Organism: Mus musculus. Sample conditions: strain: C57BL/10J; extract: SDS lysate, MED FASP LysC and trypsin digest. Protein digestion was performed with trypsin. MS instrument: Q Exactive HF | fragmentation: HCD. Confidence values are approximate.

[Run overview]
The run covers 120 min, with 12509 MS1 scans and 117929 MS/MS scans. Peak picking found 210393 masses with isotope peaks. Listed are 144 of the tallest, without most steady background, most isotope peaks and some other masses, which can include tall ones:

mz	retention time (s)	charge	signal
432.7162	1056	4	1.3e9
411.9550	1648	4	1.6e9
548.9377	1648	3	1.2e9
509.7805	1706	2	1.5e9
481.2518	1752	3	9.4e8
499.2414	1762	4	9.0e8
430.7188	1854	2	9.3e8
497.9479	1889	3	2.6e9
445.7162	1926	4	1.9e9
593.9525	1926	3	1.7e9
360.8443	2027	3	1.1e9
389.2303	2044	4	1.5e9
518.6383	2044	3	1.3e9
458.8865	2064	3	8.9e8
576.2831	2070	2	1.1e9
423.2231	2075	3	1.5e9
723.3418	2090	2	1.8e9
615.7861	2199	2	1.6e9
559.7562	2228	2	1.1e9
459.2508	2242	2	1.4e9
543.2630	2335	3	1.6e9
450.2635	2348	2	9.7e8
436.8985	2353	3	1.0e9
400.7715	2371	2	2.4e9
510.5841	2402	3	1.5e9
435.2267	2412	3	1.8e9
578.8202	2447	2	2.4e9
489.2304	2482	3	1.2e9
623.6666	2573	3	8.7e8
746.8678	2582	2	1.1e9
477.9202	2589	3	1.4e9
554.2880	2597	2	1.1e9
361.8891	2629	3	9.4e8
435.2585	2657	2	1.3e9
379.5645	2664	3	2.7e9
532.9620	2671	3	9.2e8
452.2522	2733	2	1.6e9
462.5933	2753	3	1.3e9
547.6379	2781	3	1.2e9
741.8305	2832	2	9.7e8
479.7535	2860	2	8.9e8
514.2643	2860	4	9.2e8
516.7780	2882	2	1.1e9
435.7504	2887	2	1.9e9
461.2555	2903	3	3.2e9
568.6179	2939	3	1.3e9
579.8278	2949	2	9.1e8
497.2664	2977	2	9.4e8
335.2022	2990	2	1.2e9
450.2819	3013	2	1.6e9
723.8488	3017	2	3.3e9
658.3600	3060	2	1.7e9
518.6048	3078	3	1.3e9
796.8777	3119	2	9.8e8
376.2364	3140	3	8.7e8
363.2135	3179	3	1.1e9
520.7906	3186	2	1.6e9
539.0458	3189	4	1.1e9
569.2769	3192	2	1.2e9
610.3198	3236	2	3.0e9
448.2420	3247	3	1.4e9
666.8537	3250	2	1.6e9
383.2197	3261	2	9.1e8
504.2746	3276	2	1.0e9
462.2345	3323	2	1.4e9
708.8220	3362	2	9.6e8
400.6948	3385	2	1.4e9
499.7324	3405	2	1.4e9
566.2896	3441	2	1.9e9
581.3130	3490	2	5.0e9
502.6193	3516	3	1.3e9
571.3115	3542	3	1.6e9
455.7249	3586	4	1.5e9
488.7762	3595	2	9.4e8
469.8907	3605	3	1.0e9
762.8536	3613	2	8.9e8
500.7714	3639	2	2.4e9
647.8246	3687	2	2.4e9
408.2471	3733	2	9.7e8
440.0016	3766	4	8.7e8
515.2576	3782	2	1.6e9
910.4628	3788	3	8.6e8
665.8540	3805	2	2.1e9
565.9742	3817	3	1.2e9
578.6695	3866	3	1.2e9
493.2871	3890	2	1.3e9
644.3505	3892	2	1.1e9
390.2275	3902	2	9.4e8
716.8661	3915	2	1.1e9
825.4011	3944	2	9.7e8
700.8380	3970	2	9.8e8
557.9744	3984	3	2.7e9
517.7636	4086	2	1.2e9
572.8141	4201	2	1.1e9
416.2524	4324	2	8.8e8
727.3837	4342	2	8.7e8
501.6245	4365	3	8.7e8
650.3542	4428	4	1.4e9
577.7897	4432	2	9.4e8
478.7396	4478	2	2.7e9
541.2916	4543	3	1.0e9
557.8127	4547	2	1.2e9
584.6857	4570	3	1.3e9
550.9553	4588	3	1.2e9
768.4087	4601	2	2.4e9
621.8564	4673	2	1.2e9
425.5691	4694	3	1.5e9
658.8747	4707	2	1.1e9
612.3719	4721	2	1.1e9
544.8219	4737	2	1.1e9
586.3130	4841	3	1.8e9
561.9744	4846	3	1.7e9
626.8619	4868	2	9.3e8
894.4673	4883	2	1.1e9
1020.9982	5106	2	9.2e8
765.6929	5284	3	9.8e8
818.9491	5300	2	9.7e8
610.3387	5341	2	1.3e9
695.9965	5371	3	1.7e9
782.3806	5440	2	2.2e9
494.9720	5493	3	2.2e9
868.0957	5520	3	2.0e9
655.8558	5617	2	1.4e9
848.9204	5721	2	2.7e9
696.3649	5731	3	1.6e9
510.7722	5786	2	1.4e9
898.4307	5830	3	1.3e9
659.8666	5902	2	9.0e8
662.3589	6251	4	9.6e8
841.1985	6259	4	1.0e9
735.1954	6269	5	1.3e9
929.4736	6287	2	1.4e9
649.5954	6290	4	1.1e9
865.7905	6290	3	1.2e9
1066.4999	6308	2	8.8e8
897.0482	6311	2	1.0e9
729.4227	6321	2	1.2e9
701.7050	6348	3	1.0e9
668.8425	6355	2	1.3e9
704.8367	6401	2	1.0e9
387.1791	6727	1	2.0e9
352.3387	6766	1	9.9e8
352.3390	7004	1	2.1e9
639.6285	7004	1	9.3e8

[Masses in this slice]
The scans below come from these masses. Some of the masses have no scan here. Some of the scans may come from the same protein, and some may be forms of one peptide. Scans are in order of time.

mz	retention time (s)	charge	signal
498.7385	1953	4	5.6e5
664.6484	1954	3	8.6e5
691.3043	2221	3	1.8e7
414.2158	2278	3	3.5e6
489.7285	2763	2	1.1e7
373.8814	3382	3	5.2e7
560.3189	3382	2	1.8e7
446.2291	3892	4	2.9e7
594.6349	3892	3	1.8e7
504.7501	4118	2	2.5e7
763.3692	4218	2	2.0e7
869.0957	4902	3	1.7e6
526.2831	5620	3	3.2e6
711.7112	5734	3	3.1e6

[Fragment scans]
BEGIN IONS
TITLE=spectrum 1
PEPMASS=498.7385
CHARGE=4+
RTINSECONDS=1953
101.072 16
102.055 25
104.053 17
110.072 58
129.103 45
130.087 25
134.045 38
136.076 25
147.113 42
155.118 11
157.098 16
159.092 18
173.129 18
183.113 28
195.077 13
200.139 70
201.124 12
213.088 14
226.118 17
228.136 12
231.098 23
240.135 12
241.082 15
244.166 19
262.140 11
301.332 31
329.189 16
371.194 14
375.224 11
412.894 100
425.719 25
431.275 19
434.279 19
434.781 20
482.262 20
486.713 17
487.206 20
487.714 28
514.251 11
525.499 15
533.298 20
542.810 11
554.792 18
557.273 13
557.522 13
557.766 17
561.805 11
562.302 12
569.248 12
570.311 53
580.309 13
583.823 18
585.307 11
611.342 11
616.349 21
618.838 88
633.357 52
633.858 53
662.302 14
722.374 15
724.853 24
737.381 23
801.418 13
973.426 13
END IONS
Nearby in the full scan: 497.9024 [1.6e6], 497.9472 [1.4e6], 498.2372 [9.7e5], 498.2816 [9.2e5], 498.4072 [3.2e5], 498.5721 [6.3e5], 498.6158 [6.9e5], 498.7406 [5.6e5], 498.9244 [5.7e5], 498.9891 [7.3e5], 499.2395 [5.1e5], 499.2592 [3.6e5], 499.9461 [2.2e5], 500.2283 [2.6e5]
Matches:
1. IERWHQLQNENHVSSD (very likely)
What each peak is: Q immonium (101.07); E immonium (102.06); H immonium (110.07); y_1 (134.05); W immonium (159.09); b_6^2 (425.72); b_7^2 (482.26); b_4 (585.31); b_5 (722.37); b_11^2 (724.85)

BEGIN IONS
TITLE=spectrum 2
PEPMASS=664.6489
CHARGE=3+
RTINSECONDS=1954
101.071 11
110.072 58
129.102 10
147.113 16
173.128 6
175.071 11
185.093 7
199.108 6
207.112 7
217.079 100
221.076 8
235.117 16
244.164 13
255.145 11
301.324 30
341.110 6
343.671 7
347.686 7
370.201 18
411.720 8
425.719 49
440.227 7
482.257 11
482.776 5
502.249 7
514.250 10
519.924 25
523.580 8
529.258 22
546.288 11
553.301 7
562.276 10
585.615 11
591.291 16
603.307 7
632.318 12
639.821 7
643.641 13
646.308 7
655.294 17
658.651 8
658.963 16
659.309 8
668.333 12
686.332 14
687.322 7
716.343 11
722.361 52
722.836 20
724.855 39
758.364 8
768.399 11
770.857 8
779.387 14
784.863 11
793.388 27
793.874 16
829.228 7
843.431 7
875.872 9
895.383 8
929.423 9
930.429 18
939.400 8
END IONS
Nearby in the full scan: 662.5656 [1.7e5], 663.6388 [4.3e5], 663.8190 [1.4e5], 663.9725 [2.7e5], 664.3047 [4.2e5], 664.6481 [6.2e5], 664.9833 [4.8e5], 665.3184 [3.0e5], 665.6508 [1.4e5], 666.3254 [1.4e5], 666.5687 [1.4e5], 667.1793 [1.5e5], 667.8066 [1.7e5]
The same neutral mass as scan 1, at another charge and at about the same time. Shared peaks include scan 1's b_5, b_6^2, b_7^2 and b_11^2.
Matches:
1. IERWHQLQNENHVSSD (near certain)
What each peak is: Q immonium (101.07); H immonium (110.07); y_2 (221.08); b_6^2 (425.72); b_7^2 (482.26); b_8^2 (546.29); b_9^2 (603.31); parent-H2O^3 (658.65); parent-NH3^3 (658.96); b_10-NH3^2 (659.31); b_11-NH3^2 (716.34); b_5 (722.36); b_11^2 (724.86); b_12-NH3^2 (784.86); b_12^2 (793.39)

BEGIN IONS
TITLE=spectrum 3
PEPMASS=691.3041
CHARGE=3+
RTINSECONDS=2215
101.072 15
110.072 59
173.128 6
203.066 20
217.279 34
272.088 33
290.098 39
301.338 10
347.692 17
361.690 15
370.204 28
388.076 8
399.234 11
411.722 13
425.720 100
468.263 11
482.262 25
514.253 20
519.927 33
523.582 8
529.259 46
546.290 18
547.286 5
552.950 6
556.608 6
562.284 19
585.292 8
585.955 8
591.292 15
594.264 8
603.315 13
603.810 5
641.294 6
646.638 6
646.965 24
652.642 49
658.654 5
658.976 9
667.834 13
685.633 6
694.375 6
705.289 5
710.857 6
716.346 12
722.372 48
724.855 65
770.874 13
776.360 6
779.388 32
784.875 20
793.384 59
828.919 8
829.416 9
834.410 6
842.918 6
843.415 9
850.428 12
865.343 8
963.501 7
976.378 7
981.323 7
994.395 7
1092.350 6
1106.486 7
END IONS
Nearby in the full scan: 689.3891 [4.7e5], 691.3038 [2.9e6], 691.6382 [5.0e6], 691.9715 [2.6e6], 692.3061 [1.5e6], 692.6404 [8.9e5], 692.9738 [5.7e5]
Compared with scan 1, this peptide measures about 79.97 Da heavier. The peaks in common include that scan's b_5, b_6^2, b_7^2 and b_11^2.
Matches:
1. IERWHQLQNENHVSS[Phospho]D (likely)
2. IERWHQLQNENHVS[Phospho]SD (long shot)
What each peak is, taking the likeliest candidate: Q immonium (101.07); H immonium (110.07); y_2-H3PO4 (203.07); y_3-H3PO4 (290.10); b_5^2 (361.69); y_3 (388.08); b_3 (399.23); b_6^2 (425.72); b_7^2 (482.26); b_8^2 (546.29); b_9^2 (603.32); b_10^2 (667.83); parent-NH3^3 (685.63); a_5 (694.38); b_11-NH3^2 (716.35); b_5 (722.37); b_11^2 (724.86); b_12-NH3^2 (784.88); b_12^2 (793.38); b_13-NH3^2 (834.41); b_13^2 (842.92); b_13^2 iso1 (843.42); b_6 (850.43); y_8 (981.32)

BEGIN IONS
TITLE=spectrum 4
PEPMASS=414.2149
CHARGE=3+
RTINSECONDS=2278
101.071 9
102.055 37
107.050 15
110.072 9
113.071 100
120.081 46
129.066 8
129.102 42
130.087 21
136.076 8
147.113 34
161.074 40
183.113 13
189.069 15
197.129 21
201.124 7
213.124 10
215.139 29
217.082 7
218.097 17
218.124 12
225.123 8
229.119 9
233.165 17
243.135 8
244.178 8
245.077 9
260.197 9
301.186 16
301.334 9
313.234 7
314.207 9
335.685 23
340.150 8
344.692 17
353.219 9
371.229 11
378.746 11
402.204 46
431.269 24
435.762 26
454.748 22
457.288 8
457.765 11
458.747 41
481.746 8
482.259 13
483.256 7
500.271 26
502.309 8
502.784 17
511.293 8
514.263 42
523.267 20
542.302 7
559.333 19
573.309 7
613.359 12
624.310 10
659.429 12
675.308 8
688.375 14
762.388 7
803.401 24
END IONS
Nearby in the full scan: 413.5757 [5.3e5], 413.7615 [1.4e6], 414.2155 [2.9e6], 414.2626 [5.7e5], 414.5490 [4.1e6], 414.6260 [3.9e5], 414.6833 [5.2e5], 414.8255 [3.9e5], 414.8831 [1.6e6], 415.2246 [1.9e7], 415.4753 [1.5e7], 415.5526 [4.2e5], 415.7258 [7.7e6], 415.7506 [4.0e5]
Matches:
1. FLQEVADHPGK (near certain)
What each peak is: Q immonium (101.07); E immonium (102.06); H immonium (110.07); F immonium (120.08); y_1-H2O (129.10); y_1-NH3 (130.09); y_1 (147.11); a_2 (233.17); y_3 (301.19); y_9-H2O^2 (481.75); y_6 (624.31); b_6 (688.38); b_7 (803.40)

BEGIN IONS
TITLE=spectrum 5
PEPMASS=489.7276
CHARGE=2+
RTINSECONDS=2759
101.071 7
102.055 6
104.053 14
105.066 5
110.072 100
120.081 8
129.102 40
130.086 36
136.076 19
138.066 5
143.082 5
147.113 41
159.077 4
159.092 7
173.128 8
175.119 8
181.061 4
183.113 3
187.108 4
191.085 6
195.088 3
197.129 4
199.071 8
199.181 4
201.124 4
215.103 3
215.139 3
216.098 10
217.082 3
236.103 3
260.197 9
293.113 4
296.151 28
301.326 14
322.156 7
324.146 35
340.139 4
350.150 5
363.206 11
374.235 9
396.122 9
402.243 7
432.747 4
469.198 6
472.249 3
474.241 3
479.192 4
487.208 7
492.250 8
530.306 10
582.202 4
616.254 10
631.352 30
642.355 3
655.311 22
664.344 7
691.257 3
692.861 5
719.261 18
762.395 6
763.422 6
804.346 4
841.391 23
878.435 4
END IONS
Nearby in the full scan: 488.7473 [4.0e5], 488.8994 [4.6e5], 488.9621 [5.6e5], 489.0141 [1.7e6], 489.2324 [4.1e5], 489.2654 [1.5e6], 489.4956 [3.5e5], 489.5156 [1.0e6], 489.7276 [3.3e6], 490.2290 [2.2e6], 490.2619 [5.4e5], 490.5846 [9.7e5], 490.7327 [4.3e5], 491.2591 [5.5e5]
Matches:
1. HWYECLK (near certain)
What each peak is: E immonium (102.06); H immonium (110.07); y_1-H2O (129.10); y_1-NH3 (130.09); Y immonium (136.08); y_1 (147.11); W immonium (159.09); y_2 (260.20); internal-YE (293.11); a_2 (296.15); internal-WY-CO (322.16); b_2 (324.15); internal-WY (350.15); y_3 (363.21); internal-YEC (396.12); b_3-H2O (469.20); y_4-H2O (474.24); internal-WYE (479.19); b_3 (487.21); y_4 (492.25); internal-WYEC (582.20); b_4 (616.25); y_5 (655.31); b_5 (719.26); y_6 (841.39)

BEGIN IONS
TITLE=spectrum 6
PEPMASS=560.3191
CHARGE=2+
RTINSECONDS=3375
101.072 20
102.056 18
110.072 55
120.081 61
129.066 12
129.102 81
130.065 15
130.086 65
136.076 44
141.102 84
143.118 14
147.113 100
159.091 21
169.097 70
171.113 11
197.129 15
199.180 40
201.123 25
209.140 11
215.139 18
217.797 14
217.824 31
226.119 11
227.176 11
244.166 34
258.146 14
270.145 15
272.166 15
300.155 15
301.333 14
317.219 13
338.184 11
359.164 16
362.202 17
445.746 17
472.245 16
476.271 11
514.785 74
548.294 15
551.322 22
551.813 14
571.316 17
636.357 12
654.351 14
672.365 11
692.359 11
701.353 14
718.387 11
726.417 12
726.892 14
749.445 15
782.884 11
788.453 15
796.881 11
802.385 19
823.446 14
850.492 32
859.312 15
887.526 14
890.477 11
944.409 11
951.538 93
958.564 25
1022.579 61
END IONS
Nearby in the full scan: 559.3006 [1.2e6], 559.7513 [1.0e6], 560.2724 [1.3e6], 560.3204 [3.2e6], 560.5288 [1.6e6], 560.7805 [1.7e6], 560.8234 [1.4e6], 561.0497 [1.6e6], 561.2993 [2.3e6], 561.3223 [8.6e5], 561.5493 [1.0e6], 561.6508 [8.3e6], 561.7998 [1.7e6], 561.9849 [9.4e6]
Matches:
1. PATTIRWFK (near certain)
What each peak is: F immonium (120.08); y_1-H2O (129.10); y_1-NH3 (130.09); a_2 (141.10); y_1 (147.11); W immonium (159.09); b_2 (169.10); internal-TI-H2O (197.13); internal-TI (215.14); b_3 (270.15); y_7^2 (476.27); parent-NH3^2 (551.81); y_4 (636.36); y_5 (749.45); y_6 (850.49); y_7 (951.54); y_8 (1022.58)

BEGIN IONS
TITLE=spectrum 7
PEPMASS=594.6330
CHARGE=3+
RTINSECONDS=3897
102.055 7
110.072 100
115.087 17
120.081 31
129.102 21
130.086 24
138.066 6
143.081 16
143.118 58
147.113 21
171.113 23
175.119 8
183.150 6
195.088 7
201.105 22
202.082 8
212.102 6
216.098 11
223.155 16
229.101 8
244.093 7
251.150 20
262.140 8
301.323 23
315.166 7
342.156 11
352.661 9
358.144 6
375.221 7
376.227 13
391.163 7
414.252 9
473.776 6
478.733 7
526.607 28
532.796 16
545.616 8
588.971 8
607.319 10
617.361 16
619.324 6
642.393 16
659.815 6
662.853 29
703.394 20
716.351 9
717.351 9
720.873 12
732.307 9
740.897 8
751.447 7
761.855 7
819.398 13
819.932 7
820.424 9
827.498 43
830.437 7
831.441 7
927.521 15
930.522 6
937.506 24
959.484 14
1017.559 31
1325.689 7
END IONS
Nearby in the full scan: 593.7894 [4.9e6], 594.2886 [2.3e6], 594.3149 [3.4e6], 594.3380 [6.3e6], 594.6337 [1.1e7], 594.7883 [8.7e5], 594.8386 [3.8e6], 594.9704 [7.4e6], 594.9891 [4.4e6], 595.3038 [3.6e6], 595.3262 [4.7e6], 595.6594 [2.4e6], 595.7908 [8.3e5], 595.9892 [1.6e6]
Matches:
1. FGHNEFIGETRFSLK (very likely)
What each peak is: E immonium (102.06); H immonium (110.07); F immonium (120.08); y_1-H2O (129.10); y_1-NH3 (130.09); y_1 (147.11); b_3 (342.16); b_6-NH3^2 (358.14); y_6^2 (376.23); internal-NEF (391.16); y_13^3 (526.61); y_14^3 (545.62); y_12^2 (720.87); b_6 (732.31); y_6 (751.45); b_13^2 (761.86); y_8 (937.51)
Likely co-fragmented peptide: AVSNINTLLDK, charge 2, m/z 594.34; its peaks: b_2 (171.11); y_2 (262.14); y_3 (375.22); y_6 (703.39); y_8 (930.52); y_9 (1017.56)

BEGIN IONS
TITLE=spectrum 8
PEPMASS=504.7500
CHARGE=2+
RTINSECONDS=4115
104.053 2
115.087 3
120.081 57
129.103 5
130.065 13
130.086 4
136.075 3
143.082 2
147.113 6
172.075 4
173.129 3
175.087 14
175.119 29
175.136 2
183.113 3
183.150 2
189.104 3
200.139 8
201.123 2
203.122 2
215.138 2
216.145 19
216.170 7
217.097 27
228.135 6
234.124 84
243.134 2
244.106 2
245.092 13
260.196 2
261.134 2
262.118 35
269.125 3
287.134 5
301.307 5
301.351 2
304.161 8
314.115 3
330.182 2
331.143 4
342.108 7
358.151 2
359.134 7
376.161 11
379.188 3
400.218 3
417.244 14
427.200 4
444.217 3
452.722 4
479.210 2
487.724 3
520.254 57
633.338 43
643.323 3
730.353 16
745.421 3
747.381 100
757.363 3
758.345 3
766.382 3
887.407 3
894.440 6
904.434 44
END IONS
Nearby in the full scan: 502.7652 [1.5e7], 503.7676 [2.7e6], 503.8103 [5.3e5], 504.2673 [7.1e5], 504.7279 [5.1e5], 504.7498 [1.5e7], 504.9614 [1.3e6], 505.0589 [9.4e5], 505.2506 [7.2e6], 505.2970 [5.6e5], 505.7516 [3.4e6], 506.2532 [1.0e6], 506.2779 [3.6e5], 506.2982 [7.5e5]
Matches:
1. NFNICLER (near certain)
What each peak is: F immonium (120.08); y_1 (175.12); internal-NI-CO (200.14); internal-LE-CO (215.14); internal-NI (228.14); a_2 (234.12); internal-LE (243.13); b_2-H2O (244.11); b_2-NH3 (245.09); b_2 (262.12); y_2-NH3 (287.13); y_2 (304.16); internal-ICL (330.18); internal-NIC (331.14); b_3-H2O (358.15); b_3-NH3 (359.13); b_3 (376.16); y_3-NH3 (400.22); y_3 (417.24); y_4 (520.25); y_5 (633.34); y_6-NH3 (730.35); y_6 (747.38)

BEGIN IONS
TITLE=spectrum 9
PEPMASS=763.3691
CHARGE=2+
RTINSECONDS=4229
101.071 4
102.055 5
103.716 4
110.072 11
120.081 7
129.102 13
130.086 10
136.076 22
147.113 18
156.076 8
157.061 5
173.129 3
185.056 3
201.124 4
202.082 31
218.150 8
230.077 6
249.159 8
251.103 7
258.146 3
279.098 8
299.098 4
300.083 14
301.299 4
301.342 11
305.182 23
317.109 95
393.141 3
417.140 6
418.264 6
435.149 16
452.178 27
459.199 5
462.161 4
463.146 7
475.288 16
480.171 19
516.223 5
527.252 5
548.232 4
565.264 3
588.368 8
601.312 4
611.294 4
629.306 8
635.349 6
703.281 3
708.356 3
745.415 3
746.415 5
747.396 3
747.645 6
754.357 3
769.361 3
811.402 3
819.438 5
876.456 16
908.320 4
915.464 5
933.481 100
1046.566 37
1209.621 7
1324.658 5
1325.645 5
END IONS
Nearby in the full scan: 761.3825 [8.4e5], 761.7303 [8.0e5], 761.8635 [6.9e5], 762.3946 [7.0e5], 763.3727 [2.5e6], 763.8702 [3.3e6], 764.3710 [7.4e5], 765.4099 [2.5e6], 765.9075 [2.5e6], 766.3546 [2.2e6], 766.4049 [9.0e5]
Matches:
1. SNDYIGGCQLGISAK (near certain)
What each peak is: Q immonium (101.07); y_1-H2O (129.10); y_1-NH3 (130.09); Y immonium (136.08); y_1 (147.11); b_2-NH3 (185.06); y_2-NH3 (201.12); b_2 (202.08); y_2 (218.15); internal-ND (230.08); internal-DY-CO (251.10); internal-GIS (258.15); internal-DY (279.10); b_3-H2O (299.10); b_3-NH3 (300.08); y_3 (305.18); b_3 (317.11); internal-NDY (393.14); y_4 (418.26); a_4 (452.18); b_4-H2O (462.16); b_4-NH3 (463.15); y_5 (475.29); b_4 (480.17); y_6 (588.37); parent-H2O^2 (754.36); y_8 (819.44); y_9 (876.46); y_10-H2O (915.46); y_10 (933.48); y_11 (1046.57); y_12 (1209.62); y_13 (1324.66)

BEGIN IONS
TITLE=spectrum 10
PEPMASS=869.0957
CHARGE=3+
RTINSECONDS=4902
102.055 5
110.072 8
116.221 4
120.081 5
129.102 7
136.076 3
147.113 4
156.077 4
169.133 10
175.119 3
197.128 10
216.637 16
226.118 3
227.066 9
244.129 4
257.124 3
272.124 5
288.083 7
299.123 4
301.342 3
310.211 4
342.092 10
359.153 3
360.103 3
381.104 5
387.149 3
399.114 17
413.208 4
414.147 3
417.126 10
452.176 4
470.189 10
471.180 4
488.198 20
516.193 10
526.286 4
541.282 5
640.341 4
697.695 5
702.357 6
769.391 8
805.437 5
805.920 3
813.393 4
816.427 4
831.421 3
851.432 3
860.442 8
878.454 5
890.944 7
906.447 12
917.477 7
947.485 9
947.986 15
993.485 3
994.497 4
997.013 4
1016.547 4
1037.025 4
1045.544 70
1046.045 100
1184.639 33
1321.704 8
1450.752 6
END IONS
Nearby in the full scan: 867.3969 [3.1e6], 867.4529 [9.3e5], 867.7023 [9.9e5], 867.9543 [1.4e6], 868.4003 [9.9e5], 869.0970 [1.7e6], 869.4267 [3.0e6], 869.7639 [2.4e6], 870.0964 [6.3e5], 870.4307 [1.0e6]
Matches:
1. EDDGVPVICQVEHPAVTGNLQTQR (near certain)
What each peak is: a_1 (102.06); H immonium (110.07); y_1 (175.12); b_2-H2O (227.07); internal-DGV (272.12); internal-DDG (288.08); internal-PVI (310.21); b_3-H2O (342.09); b_3 (360.10); internal-DDGV (387.15); b_4-H2O (399.11); b_4 (417.13); a_5 (488.20); b_5 (516.19); internal-PVICQ (541.28); y_7 (816.43); y_16^2 (890.94); y_8 (917.48); y_17^2 (947.49); y_17^2 iso1 (947.99); y_18^2 (997.01); y_9 (1016.55); y_19-NH3^2 (1037.03); y_19^2 (1045.54); y_19^2 iso1 (1046.05); y_11 (1184.64); y_12 (1321.70); y_13 (1450.75)

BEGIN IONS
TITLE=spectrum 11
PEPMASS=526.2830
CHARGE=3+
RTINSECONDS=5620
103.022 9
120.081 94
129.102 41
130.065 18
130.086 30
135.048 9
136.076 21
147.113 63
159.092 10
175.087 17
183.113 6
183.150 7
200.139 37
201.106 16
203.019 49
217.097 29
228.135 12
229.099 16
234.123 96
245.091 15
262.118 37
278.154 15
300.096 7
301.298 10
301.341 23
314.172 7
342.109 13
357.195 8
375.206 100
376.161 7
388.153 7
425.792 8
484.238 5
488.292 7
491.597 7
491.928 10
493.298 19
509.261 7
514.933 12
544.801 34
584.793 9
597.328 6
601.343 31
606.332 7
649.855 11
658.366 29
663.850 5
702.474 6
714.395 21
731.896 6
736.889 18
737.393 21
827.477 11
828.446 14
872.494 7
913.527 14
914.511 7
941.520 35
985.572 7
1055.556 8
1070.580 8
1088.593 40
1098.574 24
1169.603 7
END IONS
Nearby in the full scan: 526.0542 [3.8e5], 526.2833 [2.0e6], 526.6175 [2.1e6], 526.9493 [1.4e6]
Compared with scan 8, this peptide measures about 568.34 Da heavier. Recurring here: scan 8's b_2 and b_3. Shifted by that mass: that scan's y_2 to 872.49 (y_7 here), y_4 to 1088.59 (y_9 here).
Matches:
1. NFNICLERVIPMK (near certain)
What each peak is: F immonium (120.08); y_1-H2O (129.10); y_1-NH3 (130.09); y_1 (147.11); internal-NI-CO (200.14); internal-PM-CO (201.11); internal-NI (228.14); internal-PM (229.10); a_2 (234.12); b_2-NH3 (245.09); b_2 (262.12); y_2 (278.15); y_3-H2O (357.20); y_3 (375.21); b_3 (376.16); y_4 (488.29); y_8^2 (493.30); y_9^2 (544.80); y_10^2 (601.34); y_11-NH3^2 (649.86); y_11^2 (658.37); y_12^2 (731.90); y_7 (872.49); y_9-H2O (1070.58); y_9 (1088.59)

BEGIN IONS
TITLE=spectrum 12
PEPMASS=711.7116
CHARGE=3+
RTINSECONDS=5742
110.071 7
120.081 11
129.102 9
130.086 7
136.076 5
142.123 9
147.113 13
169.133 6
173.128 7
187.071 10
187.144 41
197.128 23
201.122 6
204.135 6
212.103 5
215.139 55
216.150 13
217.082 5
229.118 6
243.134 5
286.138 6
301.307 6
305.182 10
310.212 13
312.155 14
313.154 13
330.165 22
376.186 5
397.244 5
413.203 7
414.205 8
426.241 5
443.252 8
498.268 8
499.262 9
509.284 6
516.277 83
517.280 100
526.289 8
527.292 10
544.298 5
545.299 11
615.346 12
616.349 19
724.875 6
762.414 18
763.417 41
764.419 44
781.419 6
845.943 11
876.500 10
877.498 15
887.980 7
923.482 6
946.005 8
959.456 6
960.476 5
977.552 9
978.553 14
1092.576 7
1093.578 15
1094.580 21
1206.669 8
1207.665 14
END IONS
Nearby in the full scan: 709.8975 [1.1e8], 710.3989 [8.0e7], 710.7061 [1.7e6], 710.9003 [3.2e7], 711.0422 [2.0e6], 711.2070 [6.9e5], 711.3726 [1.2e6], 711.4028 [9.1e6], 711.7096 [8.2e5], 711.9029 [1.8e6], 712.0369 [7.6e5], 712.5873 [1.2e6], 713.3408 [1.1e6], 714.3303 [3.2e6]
Matches:
1. ELSIELANIRDEVAFNTAK (very likely)
What each peak is: F immonium (120.08); y_1-H2O (129.10); y_1-NH3 (130.09); y_1 (147.11); y_2-NH3 (201.12); a_2 (215.14); b_2 (243.13); b_3-H2O (312.16); b_3 (330.17); b_4 (443.25); y_13^2 (724.88); y_14^2 (781.42); y_15^2 (845.94); y_17^2 (946.01)

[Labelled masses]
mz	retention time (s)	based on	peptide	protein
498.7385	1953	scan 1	IERWHQLQNENHVSSD	Rph3a
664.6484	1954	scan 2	IERWHQLQNENHVSSD	Rph3a
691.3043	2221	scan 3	IERWHQLQNENHVSS[Phospho]D (site uncertain)	Rph3a
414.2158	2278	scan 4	FLQEVADHPGK	Mtus2
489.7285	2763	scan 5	HWYECLK	Rph3a
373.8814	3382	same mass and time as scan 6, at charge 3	PATTIRWFK	Cadm1
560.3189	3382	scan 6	PATTIRWFK	Cadm1
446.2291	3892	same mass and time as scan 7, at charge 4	FGHNEFIGETRFSLK	Rph3a
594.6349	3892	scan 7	FGHNEFIGETRFSLK	Rph3a
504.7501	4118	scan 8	NFNICLER	Rph3a
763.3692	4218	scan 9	SNDYIGGCQLGISAK	Rph3a
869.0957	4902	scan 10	EDDGVPVICQVEHPAVTGNLQTQR	Cadm1
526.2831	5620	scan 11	NFNICLERVIPMK	Rph3a
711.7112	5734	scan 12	ELSIELANIRDEVAFNTAK	Mtus2

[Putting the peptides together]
- Scans 1, 2, 3, 5, 7, 8, 9 and 11: 6 peptides of Rabphilin-3A (Rph3a, P47708). These scans cover residues 475-489, 498-510, 634-648, 654-660 and 666-681 of its 681 residues.
- Scans 4 and 12: 2 peptides of Microtubule-associated tumor suppressor candidate 2 homolog (Mtus2, Q3UHD3). These scans cover residues 717-727 and 1033-1051 of its 1353 residues.
- Scans 6 and 10: 2 peptides of Cell adhesion molecule 1 (Cadm1, Q8R5M8). These scans cover residues 176-184 and 215-238 of its 456 residues.